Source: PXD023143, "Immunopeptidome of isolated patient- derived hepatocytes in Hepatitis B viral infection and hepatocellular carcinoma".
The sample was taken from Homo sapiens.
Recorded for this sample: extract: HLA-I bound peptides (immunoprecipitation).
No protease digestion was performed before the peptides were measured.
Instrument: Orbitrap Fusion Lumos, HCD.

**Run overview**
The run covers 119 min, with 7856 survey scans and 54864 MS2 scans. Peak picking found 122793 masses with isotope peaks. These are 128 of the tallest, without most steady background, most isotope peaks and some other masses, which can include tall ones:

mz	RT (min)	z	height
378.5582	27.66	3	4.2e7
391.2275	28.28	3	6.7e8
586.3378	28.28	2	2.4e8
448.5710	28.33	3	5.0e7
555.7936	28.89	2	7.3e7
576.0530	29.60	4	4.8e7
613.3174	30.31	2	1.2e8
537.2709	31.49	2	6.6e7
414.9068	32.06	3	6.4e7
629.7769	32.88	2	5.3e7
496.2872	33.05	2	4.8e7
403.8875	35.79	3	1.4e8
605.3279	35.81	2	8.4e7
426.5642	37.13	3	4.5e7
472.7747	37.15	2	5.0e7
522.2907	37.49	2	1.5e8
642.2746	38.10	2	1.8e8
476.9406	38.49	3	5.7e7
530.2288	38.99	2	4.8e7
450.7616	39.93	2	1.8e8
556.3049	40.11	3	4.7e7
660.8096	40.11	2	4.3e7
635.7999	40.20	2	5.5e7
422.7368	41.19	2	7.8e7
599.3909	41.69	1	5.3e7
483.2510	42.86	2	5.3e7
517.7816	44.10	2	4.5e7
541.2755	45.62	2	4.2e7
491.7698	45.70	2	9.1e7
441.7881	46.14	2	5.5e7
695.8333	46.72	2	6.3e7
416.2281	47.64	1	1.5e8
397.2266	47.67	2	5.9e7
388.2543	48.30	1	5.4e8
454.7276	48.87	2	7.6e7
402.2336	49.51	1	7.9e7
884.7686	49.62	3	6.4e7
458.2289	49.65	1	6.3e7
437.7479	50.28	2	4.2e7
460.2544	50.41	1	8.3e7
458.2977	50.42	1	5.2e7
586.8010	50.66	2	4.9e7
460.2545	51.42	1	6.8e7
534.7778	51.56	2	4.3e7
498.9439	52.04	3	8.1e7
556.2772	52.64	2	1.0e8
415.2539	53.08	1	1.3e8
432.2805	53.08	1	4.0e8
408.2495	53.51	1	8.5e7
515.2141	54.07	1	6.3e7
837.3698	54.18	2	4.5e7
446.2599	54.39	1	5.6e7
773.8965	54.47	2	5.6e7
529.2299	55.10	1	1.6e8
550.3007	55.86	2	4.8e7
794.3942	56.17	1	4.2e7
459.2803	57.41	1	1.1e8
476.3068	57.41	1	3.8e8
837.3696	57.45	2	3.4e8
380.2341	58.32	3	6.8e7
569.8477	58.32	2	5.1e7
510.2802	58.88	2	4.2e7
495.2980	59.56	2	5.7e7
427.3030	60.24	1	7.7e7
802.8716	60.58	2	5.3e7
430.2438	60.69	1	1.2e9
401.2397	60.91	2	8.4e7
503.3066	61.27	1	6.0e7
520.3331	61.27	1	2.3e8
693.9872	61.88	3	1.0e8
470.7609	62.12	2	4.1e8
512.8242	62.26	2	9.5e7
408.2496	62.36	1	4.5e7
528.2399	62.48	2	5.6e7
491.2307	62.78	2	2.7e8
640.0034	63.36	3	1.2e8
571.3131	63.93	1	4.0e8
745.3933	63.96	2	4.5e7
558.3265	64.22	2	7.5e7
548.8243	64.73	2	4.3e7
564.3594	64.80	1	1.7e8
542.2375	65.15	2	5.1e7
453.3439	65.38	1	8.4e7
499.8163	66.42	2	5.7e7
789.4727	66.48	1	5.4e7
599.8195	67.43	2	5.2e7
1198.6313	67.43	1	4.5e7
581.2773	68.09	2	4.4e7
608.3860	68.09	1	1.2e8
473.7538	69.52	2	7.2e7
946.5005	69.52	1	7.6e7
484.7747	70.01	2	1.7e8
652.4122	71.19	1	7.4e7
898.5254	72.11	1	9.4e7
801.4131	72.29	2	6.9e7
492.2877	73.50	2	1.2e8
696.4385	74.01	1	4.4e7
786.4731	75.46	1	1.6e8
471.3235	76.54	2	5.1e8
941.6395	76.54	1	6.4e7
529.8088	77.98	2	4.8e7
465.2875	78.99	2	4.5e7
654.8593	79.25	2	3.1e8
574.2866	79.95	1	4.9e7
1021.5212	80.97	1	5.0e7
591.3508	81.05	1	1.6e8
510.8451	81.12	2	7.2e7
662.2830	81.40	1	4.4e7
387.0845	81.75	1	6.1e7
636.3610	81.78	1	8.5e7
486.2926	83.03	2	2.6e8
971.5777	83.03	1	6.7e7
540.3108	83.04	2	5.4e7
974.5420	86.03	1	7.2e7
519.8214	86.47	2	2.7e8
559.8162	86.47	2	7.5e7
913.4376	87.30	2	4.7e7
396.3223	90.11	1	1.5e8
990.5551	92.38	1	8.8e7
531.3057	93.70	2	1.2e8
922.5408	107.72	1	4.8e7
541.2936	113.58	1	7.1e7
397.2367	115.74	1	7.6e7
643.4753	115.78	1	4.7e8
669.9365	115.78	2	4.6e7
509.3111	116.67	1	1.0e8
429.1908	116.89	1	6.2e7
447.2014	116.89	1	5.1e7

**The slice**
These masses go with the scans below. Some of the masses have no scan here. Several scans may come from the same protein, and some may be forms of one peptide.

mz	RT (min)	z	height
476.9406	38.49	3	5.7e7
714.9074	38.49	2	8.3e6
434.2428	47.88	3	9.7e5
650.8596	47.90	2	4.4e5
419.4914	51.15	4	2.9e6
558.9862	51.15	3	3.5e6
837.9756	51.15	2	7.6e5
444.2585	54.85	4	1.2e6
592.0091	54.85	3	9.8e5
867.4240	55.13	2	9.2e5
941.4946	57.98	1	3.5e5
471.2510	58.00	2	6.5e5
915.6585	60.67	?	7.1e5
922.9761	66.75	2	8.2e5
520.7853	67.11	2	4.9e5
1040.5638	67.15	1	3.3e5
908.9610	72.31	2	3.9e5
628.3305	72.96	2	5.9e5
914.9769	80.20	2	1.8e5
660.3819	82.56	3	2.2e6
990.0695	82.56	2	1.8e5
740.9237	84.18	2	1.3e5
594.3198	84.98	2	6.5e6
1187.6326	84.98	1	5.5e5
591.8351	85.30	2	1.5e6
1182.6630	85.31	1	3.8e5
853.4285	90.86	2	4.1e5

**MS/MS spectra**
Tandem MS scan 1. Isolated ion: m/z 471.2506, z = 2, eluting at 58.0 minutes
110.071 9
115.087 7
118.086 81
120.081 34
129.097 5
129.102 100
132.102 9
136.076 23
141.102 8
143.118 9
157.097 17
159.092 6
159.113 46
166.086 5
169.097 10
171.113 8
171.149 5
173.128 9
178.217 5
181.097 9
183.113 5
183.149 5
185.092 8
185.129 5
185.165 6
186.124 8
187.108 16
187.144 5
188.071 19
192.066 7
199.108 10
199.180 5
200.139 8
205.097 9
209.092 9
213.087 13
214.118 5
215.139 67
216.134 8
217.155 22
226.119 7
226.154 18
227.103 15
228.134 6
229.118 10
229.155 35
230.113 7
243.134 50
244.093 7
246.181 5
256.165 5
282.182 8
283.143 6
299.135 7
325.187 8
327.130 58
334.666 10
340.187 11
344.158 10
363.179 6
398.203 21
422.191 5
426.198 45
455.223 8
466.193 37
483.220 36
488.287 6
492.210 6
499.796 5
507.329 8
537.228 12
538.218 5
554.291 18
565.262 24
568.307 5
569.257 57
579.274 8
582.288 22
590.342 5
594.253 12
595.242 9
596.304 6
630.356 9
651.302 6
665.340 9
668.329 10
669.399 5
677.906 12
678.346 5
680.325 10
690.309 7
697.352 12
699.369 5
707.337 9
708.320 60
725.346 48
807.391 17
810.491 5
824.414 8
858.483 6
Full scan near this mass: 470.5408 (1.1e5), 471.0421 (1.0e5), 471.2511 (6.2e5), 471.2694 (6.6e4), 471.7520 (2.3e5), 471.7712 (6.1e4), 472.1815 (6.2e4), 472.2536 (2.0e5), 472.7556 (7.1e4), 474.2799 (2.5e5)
Assignments: y1 +V 118.086; y2 +V 217.155; y7 699.369; b2 +LE 243.134; b3 +P 340.187; b5 +DN 569.257; b6 +V 668.329; b7 +G 725.346; b8 +V 824.414; y3-H2O 256.165; b6-NH3 651.302; b7-H2O 707.337; b7-NH3 708.320; b8-NH3 807.391; a2 215.139; a7 697.352; int PDN 327.130; int PDNV 426.198; int PDNVG 483.220; int PDNVGV 582.288
Candidate: LEPDNVGVV (confidence 99%)

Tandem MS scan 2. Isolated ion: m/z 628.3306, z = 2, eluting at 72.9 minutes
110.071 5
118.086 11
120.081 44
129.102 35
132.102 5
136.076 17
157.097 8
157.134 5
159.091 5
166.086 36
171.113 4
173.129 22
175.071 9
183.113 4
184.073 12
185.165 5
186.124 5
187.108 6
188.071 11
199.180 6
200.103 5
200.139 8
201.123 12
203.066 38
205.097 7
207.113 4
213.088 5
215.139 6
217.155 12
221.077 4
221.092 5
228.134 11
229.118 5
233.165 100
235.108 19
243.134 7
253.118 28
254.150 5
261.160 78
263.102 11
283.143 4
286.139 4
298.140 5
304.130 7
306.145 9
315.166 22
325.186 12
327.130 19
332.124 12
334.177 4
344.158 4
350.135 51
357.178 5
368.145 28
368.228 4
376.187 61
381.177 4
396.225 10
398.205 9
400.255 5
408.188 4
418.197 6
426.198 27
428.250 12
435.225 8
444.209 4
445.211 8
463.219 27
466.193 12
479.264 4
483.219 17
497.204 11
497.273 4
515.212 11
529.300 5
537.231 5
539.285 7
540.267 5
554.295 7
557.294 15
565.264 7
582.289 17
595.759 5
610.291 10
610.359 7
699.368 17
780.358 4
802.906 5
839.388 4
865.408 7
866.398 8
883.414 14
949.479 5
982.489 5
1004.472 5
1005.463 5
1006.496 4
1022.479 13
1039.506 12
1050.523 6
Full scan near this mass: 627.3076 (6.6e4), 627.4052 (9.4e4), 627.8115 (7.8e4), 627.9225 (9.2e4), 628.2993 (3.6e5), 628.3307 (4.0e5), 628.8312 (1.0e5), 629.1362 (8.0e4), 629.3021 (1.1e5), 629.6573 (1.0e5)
Relative to scan 1, the neutral mass is about 314.16 Da heavier. Recurring here: that scan's y1, y2 and y7. Moved by the same mass: that scan's b2 to 557.294 (b5 here), b5 to 883.414 (b8 here), b6 to 982.489 (b9 here), b7 to 1039.506 (b10 here).
Assignments: y1 +V 118.086; y2 +V 217.155; y7 699.368; b2 +SL 201.123; b3 +N 315.166; b4 +L 428.250; b5 +E 557.294; b8 +PDN 883.414; b9 +V 982.489; b10 +G 1039.506; b2-H2O 183.113; b3-NH3 298.140; b5-H2O 539.285; b5-NH3 540.267; b8-H2O 865.408; b10-NH3 1022.479; a2 173.129; a4 400.255; a5 529.300
Candidate: SLNLEPDNVGVV (confidence 99%)

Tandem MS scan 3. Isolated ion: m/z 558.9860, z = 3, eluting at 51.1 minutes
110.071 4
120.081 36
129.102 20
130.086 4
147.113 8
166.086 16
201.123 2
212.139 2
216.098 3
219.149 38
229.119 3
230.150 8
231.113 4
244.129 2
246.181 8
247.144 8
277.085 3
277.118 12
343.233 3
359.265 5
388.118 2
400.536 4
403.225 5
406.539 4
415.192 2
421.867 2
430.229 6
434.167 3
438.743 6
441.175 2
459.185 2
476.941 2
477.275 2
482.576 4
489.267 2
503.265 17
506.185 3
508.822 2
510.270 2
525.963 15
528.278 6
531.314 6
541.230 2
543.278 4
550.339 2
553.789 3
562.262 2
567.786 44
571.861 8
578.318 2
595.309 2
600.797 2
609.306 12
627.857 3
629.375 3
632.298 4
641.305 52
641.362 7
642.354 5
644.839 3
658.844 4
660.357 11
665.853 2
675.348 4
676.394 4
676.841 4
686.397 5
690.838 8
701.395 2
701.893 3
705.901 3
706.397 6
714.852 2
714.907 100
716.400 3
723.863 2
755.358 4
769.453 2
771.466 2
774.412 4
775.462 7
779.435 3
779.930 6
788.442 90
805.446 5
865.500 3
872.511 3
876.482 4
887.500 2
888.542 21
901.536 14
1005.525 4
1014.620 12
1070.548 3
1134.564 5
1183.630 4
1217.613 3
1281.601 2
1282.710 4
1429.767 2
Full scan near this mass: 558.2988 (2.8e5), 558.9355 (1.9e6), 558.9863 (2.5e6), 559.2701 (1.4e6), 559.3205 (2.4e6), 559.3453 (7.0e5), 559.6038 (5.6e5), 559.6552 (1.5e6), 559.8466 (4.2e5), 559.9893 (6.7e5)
Assignments: y1 +K 147.113; y2 +V 246.181; y3 +I 359.265; y5 +GD 531.314; y6 +E 660.357; y8 +IK 901.536; y9 +L 1014.620; y10 2+ +K 571.861; y11 2+ +D 629.375; y12 2+ +N 686.397; y13 2+ +G 714.907; y13 3+ 476.941; y14 3+ +F 525.963; b2 +VF 247.144; b7 774.412; b8 +I 887.500; b12 2+ 658.844; b13 +I 1429.767; y1-H2O 129.102; y1-NH3 130.086; y13-H2O 2+ 705.901; y13-NH3 2+ 706.397; y14-H2O 2+ 779.435; y14-NH3 2+ 779.930; a2 219.149; int DI-CO 201.123; int DI 229.119; int DK 244.129; int GNDK 415.192; int FGND 434.167; immonium F 120.081; y13 3+ isotope 477.275
Candidate: VFGNDKLIKEGDIVK (confidence 99%)
Probably co-isolated: HGLRNVQAEEM[+15.9949]VEF, 3+, precursor 558.94. Ions: y1 166.086; y4 541.230; b5 578.318; b7 805.446; b8 876.482; b9 1005.525; b10 1134.564; b11 1281.601

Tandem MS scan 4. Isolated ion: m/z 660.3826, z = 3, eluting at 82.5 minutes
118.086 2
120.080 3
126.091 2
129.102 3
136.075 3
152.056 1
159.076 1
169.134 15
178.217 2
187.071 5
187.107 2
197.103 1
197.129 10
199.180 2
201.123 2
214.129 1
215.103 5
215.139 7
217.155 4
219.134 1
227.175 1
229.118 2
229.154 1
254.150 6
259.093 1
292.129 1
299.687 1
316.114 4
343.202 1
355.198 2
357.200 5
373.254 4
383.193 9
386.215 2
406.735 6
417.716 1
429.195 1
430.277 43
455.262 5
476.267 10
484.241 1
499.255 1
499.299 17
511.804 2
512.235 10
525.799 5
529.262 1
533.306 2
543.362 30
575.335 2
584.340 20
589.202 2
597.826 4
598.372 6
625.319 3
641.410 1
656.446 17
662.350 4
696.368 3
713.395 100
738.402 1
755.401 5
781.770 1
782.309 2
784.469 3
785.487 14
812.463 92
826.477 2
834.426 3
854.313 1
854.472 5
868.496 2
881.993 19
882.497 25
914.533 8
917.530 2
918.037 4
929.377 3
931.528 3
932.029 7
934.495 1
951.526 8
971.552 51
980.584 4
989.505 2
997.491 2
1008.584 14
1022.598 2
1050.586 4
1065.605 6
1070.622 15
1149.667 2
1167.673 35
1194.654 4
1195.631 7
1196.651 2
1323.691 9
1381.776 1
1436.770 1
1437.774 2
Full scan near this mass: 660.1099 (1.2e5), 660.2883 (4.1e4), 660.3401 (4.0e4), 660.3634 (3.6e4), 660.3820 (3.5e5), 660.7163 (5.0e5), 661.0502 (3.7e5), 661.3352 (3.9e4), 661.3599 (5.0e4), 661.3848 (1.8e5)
Assignments: y1 +V 118.086; y2 +V 217.155; y3 +R 373.254; y4 +G 430.277; y5 +L 543.362; y6 +L 656.446; y7 +E 785.487; y8 +E 914.533; y9 +G 971.552; y10 +V 1070.622; y11 +P 1167.673; y11 2+ 584.340; y13 +DV 1381.776; b4 386.215; b5 +I 499.299; b6 +V 598.372; b6 2+ 299.687; b7 +D 713.395; b7 2+ 357.200; b8 +V 812.463; b8 2+ 406.735; b9 2+ +P 455.262; b10 +V 1008.584; b11 +G 1065.605; b11 2+ 533.306; b12 +E 1194.654; b12 2+ 597.826; b13 +E 1323.691; b13 2+ 662.350; b14 +L 1436.770; b17 2+ +LGR 881.993; b18 2+ +V 931.528; y11-H2O 1149.667; y11-H2O 2+ 575.335; b7-NH3 696.368; a8 784.469; a10 980.584; int TG 159.076; int VP-CO 169.134; int GE 187.071; int VD-CO 187.107; int VP 197.129; int LL-CO 199.180; int GR 214.129; int VD 215.103; int LL 227.175; int PVG 254.150; int EE 259.093; int GEE 316.114; int PVGE 383.193; int GEEL 429.195; int PVGEE 512.235; int PVGEEL 625.319; b17 2+ isotope 882.497; b14 isotope 1437.774
Candidate: RTGAIVDVPVGEELLGRVV (confidence 99%)

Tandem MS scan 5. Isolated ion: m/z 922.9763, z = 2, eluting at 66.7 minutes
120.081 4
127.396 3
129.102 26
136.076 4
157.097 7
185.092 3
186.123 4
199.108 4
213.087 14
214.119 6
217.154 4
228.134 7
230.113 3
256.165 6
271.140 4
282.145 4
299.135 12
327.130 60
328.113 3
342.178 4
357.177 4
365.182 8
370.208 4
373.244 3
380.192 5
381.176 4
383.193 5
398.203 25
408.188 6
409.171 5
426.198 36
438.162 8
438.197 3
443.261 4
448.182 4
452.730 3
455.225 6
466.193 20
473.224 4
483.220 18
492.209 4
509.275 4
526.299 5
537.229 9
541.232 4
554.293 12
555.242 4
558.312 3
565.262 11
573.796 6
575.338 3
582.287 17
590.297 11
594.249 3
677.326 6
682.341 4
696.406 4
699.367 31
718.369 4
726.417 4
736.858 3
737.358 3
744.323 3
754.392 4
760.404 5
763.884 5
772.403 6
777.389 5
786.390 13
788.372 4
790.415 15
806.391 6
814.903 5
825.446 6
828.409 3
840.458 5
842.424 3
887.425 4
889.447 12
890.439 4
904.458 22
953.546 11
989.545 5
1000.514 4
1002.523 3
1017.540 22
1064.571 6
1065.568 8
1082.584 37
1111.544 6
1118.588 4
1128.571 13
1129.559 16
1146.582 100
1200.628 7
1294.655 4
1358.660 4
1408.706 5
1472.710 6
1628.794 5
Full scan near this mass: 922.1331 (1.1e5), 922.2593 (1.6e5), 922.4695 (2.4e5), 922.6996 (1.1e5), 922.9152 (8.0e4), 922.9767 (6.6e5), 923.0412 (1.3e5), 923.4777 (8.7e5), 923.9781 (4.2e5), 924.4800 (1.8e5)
Relative to scan 2, the neutral mass is about 589.29 Da heavier. Shared peaks include scan 2's y2 and y7. Moved by the same mass: scan 2's b2 to 790.415 (b8 here), b3 to 904.458 (b9 here), b4 to 1017.540 (b10 here), b5 to 1146.582 (b11 here), b8 to 1472.710 (b14 here).
Assignments: y2 +VV 217.154; y4 +VG 373.244; y7 +PDN 699.367; y8 +E 828.409; b5 443.261; b6 +M[+15.9949] 590.297; b7 +S 677.326; b8 +L 790.415; b9 +N 904.458; b9 2+ 452.730; b10 +L 1017.540; b10 2+ 509.275; b11 +E 1146.582; b11 2+ 573.796; b13 +PD 1358.660; b14 +N 1472.710; b14 2+ 736.858; b15 2+ +V 786.390; b16 +G 1628.794; b16 2+ 814.903; y3-H2O 256.165; y7-NH3 682.341; b6-CH4SO 526.299; b8-CH4SO 726.417; b8-H2O 772.403; b9-CH4SO 840.458; b9-NH3 887.425; b10-CH4SO 953.546; b10-NH3 1000.514; b11-CH4SO 1082.584; b11-H2O 1128.571; b11-NH3 1129.559; b13-CH4SO 1294.655; b14-CH4SO 1408.706; b15-H2O 2+ 777.389; b16-NH3 2+ 806.391; a10 989.545; a11 1118.588; int NVG 271.140; int PDN 327.130; int NLE 357.177; int NVGV 370.208; int PDNV 426.198; int PDNVG 483.220; int PDNVGV 582.287; b14 2+ isotope 737.358
Candidate: SGLKGM[+15.9949]SLNLEPDNVGVV (confidence 99%)

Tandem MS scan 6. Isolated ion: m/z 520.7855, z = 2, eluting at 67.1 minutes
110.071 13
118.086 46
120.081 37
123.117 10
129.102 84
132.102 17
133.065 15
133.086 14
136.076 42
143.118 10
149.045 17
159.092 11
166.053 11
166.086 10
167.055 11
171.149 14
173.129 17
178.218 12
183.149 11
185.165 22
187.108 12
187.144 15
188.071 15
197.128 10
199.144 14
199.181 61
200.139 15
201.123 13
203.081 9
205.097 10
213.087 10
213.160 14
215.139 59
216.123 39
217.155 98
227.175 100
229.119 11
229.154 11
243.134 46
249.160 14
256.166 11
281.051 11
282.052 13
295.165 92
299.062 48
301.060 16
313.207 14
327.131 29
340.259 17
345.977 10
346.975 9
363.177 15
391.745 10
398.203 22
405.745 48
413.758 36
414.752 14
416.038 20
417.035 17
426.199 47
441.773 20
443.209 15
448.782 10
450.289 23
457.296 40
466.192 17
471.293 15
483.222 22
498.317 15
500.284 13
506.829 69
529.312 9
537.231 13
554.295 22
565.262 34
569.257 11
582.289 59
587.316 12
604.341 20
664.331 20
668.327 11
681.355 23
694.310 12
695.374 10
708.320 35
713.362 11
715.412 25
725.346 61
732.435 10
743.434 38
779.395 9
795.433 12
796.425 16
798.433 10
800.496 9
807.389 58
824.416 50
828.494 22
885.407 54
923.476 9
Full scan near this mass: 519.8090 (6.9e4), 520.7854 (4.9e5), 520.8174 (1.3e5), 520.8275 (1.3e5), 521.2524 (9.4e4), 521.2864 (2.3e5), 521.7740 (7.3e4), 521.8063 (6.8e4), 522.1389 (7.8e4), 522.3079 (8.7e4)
Against scan 1, this peptide measures about 99.07 Da heavier. The peaks in common include that scan's b2, b5, b6, b7, b8, y1 and y2. Moved by the same mass: scan 1's y7 to 798.433 (y8 here).
Assignments: y1 +V 118.086; y2 +V 217.155; y8 798.433; b2 +LE 243.134; b5 +PDN 569.257; b6 +V 668.327; b7 +G 725.346; b8 +V 824.416; b9 +V 923.476; y2-H2O 199.144; b7-NH3 708.320; b8-NH3 807.389; a2 215.139; a8 796.425; int VGV 256.166; int PDN 327.131; int PDNV 426.199; int PDNVG 483.222; int PDNVGV 582.289
Candidate: LEPDNVGVVV (confidence 99%)

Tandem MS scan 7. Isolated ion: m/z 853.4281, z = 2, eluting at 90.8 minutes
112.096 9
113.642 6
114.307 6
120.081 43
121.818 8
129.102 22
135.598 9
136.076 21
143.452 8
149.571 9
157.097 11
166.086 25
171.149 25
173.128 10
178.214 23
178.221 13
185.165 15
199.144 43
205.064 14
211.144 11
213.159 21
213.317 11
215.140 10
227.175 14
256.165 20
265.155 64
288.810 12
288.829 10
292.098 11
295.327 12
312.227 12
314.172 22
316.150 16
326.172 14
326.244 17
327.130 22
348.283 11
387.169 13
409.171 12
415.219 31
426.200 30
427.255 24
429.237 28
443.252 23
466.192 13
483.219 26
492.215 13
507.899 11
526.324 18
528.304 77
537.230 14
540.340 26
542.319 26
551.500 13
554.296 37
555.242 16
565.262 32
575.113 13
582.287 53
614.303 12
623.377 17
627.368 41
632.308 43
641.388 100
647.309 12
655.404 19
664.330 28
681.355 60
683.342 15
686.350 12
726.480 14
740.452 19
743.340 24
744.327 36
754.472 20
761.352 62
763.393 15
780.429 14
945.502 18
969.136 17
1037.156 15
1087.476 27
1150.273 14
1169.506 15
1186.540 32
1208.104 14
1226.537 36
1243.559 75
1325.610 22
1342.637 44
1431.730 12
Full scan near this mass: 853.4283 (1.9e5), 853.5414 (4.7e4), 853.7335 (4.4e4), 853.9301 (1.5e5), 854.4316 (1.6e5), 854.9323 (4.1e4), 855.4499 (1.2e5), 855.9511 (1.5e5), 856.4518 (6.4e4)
Assignments: y1 +F 166.086; y2 +V 265.155; y9 945.502; b2 +GM[+15.9949] 205.064; b3 +S 292.098; b6 +LNL 632.308; b7 +E 761.352; b10 +PDN 1087.476; b11 +V 1186.540; b12 +G 1243.559; b13 +V 1342.637; b4-H2O 387.169; b6-H2O 614.303; b7-H2O 743.340; b7-NH3 744.327; b11-NH3 1169.506; b12-NH3 1226.537; b13-NH3 1325.610; int VGV 256.165; int PDN 327.130; int PDNV 426.200; int PDNVG 483.219; int PDNVGV 582.287; immonium F 120.081
Candidate: GM[+15.9949]SLNLEPDNVGVVVF (confidence 99%)

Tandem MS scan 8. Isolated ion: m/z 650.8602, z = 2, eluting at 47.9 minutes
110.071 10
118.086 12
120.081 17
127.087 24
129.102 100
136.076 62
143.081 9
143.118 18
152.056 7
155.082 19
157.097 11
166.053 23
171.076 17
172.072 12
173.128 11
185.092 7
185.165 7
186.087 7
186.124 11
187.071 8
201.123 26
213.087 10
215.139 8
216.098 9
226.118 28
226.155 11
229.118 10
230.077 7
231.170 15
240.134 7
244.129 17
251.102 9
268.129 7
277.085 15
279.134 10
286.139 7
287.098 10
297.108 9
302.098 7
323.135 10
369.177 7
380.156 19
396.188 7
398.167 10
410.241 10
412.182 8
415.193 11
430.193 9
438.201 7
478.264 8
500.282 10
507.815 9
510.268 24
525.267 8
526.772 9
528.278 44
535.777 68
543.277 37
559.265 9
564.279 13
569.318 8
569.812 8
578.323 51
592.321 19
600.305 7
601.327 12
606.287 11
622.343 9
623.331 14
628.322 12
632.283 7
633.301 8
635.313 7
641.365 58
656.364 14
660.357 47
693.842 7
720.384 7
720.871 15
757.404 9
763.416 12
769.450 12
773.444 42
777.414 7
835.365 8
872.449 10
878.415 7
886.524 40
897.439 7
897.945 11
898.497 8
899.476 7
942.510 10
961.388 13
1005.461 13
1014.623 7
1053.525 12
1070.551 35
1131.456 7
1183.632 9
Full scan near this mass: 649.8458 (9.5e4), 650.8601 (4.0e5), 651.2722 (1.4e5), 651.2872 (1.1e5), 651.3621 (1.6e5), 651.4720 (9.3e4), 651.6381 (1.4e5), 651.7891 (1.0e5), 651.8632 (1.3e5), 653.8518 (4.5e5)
Assignments: y1 +V 118.086; y2 +I 231.170; y6 660.357; y7 +I 773.444; y8 +L 886.524; y9 +K 1014.623; y9 2+ 507.815; y11 2+ +ND 622.343; b2 +GN 172.072; b3 +D 287.098; b4 +K 415.193; b5 +L 528.278; b6 +I 641.365; b7 +K 769.450; b8 +E 898.497; b9 2+ +G 478.264; b10 +D 1070.551; b10 2+ 535.777; b11 +I 1183.632; b11 2+ 592.321; b4-NH3 398.167; b5-H2O 510.268; b10-NH3 1053.525; b10-H2O 2+ 526.772; a5 500.282; int GDI 286.139; int EGD 302.098; int KEGD 430.193
Candidate: GNDKLIKEGDIV (confidence 99%)

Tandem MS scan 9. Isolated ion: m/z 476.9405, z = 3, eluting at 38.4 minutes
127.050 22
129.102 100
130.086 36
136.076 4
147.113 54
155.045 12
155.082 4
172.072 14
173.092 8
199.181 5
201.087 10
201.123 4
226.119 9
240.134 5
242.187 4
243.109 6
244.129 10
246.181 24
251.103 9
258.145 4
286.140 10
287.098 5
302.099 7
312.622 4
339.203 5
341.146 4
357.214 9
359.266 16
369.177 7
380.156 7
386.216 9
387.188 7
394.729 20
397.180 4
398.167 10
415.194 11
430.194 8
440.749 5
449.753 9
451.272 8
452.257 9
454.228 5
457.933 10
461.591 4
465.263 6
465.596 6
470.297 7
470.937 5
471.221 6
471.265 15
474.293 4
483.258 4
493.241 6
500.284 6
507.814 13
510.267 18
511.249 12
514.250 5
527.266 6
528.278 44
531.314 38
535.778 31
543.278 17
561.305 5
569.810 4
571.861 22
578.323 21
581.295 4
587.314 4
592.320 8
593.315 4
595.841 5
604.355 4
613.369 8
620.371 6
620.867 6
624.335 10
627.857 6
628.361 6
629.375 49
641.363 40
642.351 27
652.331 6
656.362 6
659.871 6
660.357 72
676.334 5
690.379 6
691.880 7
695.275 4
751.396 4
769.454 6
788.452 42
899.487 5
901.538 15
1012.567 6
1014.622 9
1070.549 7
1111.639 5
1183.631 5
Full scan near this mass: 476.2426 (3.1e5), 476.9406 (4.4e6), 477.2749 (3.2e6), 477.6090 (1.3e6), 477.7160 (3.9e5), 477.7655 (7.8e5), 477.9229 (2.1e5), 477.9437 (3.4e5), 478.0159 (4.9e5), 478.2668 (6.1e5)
Relative to scan 8, this peptide measures about 128.09 Da heavier. Shared peaks include scan 8's b4, b5, b6, b7, b10, b10 2+, b11 and b11 2+. Shifted by that mass: scan 8's y1 to 246.181 (y2 here), y2 to 359.266 (y3 here), y6 to 788.452 (y7 here), y7 to 901.538 (y8 here), y8 to 1014.622 (y9 here).
Assignments: y1 +K 147.113; y2 +V 246.181; y3 +I 359.266; y4 +D 474.293; y5 +G 531.314; y6 +E 660.357; y7 +K 788.452; y7 2+ 394.729; y8 +I 901.538; y8 2+ 451.272; y9 +L 1014.622; y9 2+ 507.814; y10 2+ +K 571.861; y11 2+ +D 629.375; y12 3+ +N 457.933; b2 +GN 172.072; b3 +D 287.098; b4 +K 415.194; b5 +L 528.278; b6 +I 641.363; b7 +K 769.454; b8 2+ +E 449.753; b10 +GD 1070.549; b10 2+ 535.778; b11 +I 1183.631; b11 2+ 592.320; y1-H2O 129.102; y1-NH3 130.086; y6-H2O 642.351; y7-NH3 2+ 386.216; y11-H2O 2+ 620.371; y11-NH3 2+ 620.867; b2-NH3 155.045; b4-H2O 397.180; b4-NH3 398.167; b5-H2O 510.267; b5-NH3 511.249; b6-NH3 624.335; b8-H2O 2+ 440.749; b10-NH3 2+ 527.266; a5 500.284; a6 613.369; p-H2O 3+ 470.937; p-NH3 3+ 471.265; int KE-H2O 240.134; int KL 242.187; int DK 244.129; int KE 258.145; int GDI 286.140; int EGD 302.099; int DKL 357.214; int KEGD 430.194; int DKLI 470.297
Candidate: GNDKLIKEGDIVK (confidence 99%)

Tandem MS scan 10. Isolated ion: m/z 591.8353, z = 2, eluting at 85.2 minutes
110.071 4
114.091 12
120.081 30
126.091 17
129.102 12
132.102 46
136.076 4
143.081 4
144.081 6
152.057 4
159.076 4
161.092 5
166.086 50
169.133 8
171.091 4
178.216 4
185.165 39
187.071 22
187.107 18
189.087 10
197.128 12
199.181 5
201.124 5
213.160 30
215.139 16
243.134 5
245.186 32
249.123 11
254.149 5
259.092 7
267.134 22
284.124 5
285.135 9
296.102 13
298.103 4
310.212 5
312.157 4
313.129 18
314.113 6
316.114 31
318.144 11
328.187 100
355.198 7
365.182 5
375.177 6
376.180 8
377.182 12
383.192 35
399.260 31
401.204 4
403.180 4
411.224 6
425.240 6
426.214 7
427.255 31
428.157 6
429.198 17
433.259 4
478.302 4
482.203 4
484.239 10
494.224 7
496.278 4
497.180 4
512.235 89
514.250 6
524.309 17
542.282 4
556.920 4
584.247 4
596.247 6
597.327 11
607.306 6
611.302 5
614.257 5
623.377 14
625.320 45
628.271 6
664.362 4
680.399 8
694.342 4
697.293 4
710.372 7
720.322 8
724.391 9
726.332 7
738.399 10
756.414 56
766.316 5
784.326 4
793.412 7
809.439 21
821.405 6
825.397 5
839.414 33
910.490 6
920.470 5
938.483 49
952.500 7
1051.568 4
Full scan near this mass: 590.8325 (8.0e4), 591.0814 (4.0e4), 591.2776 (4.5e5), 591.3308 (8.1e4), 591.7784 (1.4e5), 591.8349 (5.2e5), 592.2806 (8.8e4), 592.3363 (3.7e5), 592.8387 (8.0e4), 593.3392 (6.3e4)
Assignments: y1 +L 132.102; y2 +L 245.186; y7 756.414; b2 +IV 213.160; b3 +D 328.187; b4 +V 427.255; b5 +P 524.309; b6 +V 623.377; b7 +G 680.399; b8 +E 809.439; b9 +E 938.483; b10 +L 1051.568; y1-H2O 114.091; y5-H2O 542.282; y7-H2O 738.399; y9-H2O 952.500; b9-H2O 920.470; a2 185.165; a4 399.260; a9 910.490; int PVG 254.149; int GEE-H2O 298.103; int DVP 312.157; int GEE 316.114; int PVGE 383.192; int VDVP 411.224; int GEEL 429.198; int PVGEE 512.235; int PVGEEL 625.320
Candidate: IVDVPVGEELL (confidence 99%)

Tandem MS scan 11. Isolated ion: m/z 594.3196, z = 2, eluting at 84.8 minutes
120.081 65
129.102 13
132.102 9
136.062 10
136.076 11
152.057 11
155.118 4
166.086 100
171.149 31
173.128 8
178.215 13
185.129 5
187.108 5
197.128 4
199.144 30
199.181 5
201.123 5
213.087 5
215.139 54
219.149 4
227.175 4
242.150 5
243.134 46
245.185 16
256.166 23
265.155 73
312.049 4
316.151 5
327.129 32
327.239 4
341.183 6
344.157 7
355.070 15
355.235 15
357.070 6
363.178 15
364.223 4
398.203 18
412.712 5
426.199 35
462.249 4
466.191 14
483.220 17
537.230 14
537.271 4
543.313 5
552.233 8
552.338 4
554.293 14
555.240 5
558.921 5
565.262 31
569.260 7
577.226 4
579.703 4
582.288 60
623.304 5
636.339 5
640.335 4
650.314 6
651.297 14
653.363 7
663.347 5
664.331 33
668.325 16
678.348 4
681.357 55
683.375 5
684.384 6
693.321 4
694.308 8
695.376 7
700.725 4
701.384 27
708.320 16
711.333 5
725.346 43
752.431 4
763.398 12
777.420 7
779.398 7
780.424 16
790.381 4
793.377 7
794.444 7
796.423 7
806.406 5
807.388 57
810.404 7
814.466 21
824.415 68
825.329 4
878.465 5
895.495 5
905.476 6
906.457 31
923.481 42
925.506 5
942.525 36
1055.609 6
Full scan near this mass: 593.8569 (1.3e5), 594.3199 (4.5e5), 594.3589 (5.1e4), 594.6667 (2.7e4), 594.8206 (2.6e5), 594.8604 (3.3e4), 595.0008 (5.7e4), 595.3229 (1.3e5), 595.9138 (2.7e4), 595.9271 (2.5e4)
Against scan 6, this peptide measures about 147.07 Da heavier. The peaks in common include scan 6's b2, b5, b6, b7, b8 and b9. Shifted by that mass: that scan's y1 to 265.155 (y2 here), y2 to 364.223 (y3 here).
Assignments: y1 +F 166.086; y2 +V 265.155; y3 +V 364.223; b2 +LE 243.134; b5 +PDN 569.260; b6 +V 668.325; b7 +G 725.346; b8 +V 824.415; b9 +V 923.481; b5-NH3 552.233; b6-H2O 650.314; b6-NH3 651.297; b7-NH3 708.320; b8-H2O 806.406; b8-NH3 807.388; b9-H2O 905.476; b9-NH3 906.457; a2 215.139; a6 640.335; a8 796.423; int VV-CO 171.149; int VV 199.144; int PD 213.087; int VGV 256.166; int PDN 327.129; int VGVV 355.235; int PDNV 426.199; int PDNVG 483.220; int PDNVGV 582.288; immonium F 120.081
Candidate: LEPDNVGVVVF (confidence 99%)

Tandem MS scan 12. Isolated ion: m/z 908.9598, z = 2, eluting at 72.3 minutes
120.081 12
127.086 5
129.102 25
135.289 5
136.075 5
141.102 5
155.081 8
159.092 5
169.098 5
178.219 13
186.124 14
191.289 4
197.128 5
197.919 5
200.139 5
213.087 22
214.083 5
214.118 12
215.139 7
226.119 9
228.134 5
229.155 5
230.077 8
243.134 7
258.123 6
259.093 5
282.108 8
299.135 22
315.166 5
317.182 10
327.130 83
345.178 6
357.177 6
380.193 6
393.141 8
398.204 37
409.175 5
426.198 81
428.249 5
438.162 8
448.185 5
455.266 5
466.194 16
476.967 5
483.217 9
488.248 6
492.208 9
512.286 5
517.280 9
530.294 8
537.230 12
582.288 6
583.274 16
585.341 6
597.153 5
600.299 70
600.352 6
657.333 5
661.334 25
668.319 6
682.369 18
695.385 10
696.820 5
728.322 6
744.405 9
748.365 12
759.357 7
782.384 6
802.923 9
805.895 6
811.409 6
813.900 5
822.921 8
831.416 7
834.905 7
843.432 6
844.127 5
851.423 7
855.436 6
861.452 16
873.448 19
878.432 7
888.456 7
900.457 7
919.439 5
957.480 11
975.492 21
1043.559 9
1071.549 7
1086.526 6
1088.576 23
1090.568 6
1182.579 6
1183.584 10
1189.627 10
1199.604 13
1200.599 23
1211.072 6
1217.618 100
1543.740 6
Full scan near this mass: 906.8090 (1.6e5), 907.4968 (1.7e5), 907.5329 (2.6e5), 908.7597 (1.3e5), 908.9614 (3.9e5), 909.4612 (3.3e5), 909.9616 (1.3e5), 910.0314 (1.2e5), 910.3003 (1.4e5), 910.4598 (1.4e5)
Assignments: y6 600.299; b4 345.178; b6 +KG 530.294; b7 +M 661.334; b8 +S 748.365; b9 +L 861.452; b10 +N 975.492; b10 2+ 488.248; b11 +L 1088.576; b12 +E 1217.618; b15 +PDN 1543.740; y6-H2O 582.288; y6-NH3 583.274; b3-H2O 214.083; b6-H2O 512.286; b9-H2O 843.432; b10-H2O 957.480; b11-NH3 1071.549; b12-H2O 1199.604; b12-NH3 1200.599; a4 317.182; a12 1189.627; int SLN 315.166; int PDN 327.130; int NLE 357.177; int PDNV 426.198; int SLNL 428.249; int PDNVG 483.217
Candidate: SSGLKGMSLNLEPDNVGV (confidence 99%)

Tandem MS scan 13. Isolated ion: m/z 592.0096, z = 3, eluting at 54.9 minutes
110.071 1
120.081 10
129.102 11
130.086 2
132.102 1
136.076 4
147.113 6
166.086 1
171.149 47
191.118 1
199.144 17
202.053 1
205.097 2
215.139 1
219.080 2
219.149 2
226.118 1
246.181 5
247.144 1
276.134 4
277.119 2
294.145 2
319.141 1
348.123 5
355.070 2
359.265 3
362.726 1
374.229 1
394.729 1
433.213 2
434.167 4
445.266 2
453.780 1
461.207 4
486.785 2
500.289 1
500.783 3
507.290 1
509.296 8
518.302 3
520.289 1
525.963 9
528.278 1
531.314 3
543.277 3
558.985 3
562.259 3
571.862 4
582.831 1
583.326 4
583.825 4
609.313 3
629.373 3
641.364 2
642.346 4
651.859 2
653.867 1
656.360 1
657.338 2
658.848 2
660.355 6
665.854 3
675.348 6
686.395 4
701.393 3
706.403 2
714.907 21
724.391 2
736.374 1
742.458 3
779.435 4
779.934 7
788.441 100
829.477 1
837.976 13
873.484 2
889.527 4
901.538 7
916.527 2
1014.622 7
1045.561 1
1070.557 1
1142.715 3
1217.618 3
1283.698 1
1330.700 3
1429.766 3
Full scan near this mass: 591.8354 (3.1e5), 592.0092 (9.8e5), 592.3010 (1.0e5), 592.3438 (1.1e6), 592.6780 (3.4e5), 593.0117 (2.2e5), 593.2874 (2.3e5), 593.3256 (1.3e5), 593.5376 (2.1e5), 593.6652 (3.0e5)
Against scan 3, this peptide measures about 99.07 Da heavier. The peaks in common include scan 3's y6, y8, y9, y10 2+, y11 2+, y12 2+, y13 2+ and y14 3+. Moved by the same mass: that scan's b7 to 873.484 (b8 here).
Assignments: y1 +K 147.113; y2 +V 246.181; y3 +I 359.265; y5 +GD 531.314; y6 +E 660.355; y7 2+ +K 394.729; y8 +I 901.538; y9 +L 1014.622; y10 +K 1142.715; y10 2+ 571.862; y11 2+ +D 629.373; y12 2+ +N 686.395; y13 2+ +G 714.907; y14 3+ +F 525.963; y15 2+ +V 837.976; y15 3+ 558.985; b2 +VV 199.144; b8 873.484; y1-H2O 129.102; y1-NH3 130.086; y6-H2O 642.346; y14-H2O 2+ 779.435; y14-NH3 2+ 779.934; b12-NH3 1283.698; a2 171.149; int FG 205.097; int VF-CO 219.149; int VF 247.144; int FGN 319.141; int FGND 434.167; immonium F 120.081
Candidate: VVFGNDKLIKEGDIVK (confidence 99%)

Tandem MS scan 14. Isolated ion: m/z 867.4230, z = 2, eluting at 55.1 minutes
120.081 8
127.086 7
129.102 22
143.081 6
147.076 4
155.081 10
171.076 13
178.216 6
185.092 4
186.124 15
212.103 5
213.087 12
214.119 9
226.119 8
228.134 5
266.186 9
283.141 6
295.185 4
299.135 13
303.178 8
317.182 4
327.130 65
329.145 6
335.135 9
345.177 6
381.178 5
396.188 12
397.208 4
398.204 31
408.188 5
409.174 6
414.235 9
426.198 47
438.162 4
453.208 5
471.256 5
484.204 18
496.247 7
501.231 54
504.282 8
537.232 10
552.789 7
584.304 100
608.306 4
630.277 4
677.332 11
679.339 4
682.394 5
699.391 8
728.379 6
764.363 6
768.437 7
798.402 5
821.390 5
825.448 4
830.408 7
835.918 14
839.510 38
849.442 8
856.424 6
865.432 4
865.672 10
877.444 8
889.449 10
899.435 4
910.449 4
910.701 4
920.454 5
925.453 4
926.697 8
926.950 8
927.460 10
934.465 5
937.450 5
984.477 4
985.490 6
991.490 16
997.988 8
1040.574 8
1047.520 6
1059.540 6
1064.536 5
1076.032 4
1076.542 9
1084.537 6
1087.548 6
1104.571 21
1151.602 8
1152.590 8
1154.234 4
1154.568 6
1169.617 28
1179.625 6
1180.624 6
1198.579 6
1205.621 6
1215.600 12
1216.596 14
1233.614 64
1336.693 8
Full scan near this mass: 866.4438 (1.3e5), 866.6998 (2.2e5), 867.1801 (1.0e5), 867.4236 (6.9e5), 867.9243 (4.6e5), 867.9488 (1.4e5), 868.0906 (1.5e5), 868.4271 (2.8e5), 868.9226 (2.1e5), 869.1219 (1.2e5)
Assignments: y5 501.231; y6 +E 630.277; b4 345.177; b7 +KGM[+15.9949] 677.332; b8 +S 764.363; b9 +L 877.444; b10 +N 991.490; b10 2+ 496.247; b11 +L 1104.571; b11 2+ 552.789; b12 +E 1233.614; y5-NH3 484.204; b11-CH4SO 1040.574; b11-NH3 1087.548; b12-CH4SO 1169.617; b12-H2O 1215.600; b12-NH3 1216.596; b12-H2O 2+ 608.306; b16-NH3 2+ 821.390; a2 147.076; a4 317.182; a12 1205.621; int PDN 327.130; int DNV 329.145; int PDNV 426.198
Candidate: SSGLKGM[+15.9949]SLNLEPDNVG (confidence 90%)

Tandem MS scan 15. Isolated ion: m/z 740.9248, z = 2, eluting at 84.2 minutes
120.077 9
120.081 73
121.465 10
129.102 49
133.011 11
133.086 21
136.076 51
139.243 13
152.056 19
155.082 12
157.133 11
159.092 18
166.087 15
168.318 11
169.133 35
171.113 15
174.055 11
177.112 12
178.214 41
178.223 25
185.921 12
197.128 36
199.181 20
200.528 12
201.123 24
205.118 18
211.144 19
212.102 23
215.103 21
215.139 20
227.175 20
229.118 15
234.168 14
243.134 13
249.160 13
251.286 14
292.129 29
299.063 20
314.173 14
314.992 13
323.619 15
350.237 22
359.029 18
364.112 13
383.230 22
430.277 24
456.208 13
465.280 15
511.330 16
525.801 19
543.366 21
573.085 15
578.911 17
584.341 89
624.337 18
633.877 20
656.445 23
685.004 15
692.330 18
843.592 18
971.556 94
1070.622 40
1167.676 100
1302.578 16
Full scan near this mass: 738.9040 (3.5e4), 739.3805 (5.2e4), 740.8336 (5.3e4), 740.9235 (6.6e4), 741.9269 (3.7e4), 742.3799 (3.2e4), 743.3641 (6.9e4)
Relative to scan 4, this peptide measures about 498.29 Da lighter. Recurring here: scan 4's y4, y5, y6, y9, y10, y11 and y11 2+. Moved by the same mass: that scan's b7 to 215.103 (b2 here), b8 to 314.173 (b3 here).
Assignments: y4 430.277; y5 +L 543.366; y6 +L 656.445; y9 +GEE 971.556; y10 +V 1070.622; y11 +P 1167.676; y11 2+ 584.341; y12 2+ +V 633.877; b2 +VD 215.103; b3 +V 314.173; b12-NH3 2+ 624.337
Candidate: VDVPVGEELLGRVV (confidence 99%)

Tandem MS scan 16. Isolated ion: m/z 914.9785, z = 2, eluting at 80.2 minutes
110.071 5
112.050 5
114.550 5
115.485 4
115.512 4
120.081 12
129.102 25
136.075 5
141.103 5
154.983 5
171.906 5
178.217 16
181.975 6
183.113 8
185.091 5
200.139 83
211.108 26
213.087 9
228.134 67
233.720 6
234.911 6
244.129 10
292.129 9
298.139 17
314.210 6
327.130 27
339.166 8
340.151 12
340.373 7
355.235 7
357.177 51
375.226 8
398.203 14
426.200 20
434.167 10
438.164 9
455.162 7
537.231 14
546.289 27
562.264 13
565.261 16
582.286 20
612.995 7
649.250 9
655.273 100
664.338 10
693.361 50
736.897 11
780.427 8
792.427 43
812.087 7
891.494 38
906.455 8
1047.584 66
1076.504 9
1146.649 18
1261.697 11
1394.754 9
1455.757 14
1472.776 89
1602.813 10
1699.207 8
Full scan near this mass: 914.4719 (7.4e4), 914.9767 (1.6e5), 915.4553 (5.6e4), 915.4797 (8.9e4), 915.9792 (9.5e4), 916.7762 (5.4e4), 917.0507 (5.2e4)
Assignments: y3 +DKL 375.226; y5 +GN 546.289; y6 +F 693.361; y7 +V 792.427; y8 +V 891.494; y10 +GV 1047.584; y11 +V 1146.649; y14 +PDN 1472.776; y14 2+ 736.897; b2 +NL 228.134; b3 +E 357.177; y14-NH3 1455.757; b2-NH3 211.108; b3-H2O 339.166; b3-NH3 340.151; a2 200.139; p-NH3 2+ 906.455; int PD-CO 185.091; int PD 213.087; int DK 244.129; int PDN 327.130; int VGVV 355.235; int PDNV 426.200; int FGND 434.167; int PDNVGV 582.286; immonium F 120.081
Candidate: NLEPDNVGVVVFGNDKL (confidence 99%)

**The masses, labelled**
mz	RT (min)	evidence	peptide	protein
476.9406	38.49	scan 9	GNDKLIKEGDIVK	ATP5F1A
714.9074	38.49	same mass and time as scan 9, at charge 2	GNDKLIKEGDIVK	ATP5F1A
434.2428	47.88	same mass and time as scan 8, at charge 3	GNDKLIKEGDIV	ATP5F1A
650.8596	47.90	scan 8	GNDKLIKEGDIV	ATP5F1A
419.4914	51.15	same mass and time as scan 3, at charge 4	VFGNDKLIKEGDIVK	ATP5F1A
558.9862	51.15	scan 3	VFGNDKLIKEGDIVK	ATP5F1A
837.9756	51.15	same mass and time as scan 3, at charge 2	VFGNDKLIKEGDIVK	ATP5F1A
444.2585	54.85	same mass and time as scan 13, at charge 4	VVFGNDKLIKEGDIVK	ATP5F1A
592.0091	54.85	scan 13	VVFGNDKLIKEGDIVK	ATP5F1A
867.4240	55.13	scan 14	SSGLKGM[+15.9949]SLNLEPDNVG	ATP5F1A
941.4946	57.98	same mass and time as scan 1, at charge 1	LEPDNVGVV	ATP5F1A
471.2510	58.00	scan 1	LEPDNVGVV	ATP5F1A
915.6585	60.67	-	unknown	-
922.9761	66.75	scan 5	SGLKGM[+15.9949]SLNLEPDNVGVV	ATP5F1A
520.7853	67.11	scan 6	LEPDNVGVVV	ATP5F1A
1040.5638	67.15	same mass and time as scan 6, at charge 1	LEPDNVGVVV	ATP5F1A
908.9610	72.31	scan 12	SSGLKGMSLNLEPDNVGV	ATP5F1A
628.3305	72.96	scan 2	SLNLEPDNVGVV	ATP5F1A
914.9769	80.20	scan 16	NLEPDNVGVVVFGNDKL	ATP5F1A
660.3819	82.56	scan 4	RTGAIVDVPVGEELLGRVV	ATP5F1A
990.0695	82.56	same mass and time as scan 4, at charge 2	RTGAIVDVPVGEELLGRVV	ATP5F1A
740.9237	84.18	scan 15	VDVPVGEELLGRVV	ATP5F1A
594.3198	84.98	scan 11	LEPDNVGVVVF	ATP5F1A
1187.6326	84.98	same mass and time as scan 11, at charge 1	LEPDNVGVVVF	ATP5F1A
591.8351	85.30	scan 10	IVDVPVGEELL	ATP5F1A
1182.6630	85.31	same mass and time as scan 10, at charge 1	IVDVPVGEELL	ATP5F1A
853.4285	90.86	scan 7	GM[+15.9949]SLNLEPDNVGVVVF	ATP5F1A

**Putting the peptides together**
- Scans 1, 2, 3, 4, 5, 6, 7, 8, 9, 10, 11, 12, 13, 14, 15 and 16: 16 peptides of ATP synthase F(1) complex subunit alpha, mitochondrial (ATP5F1A, P25705). These scans cover residues 99-151 of its 553 residues.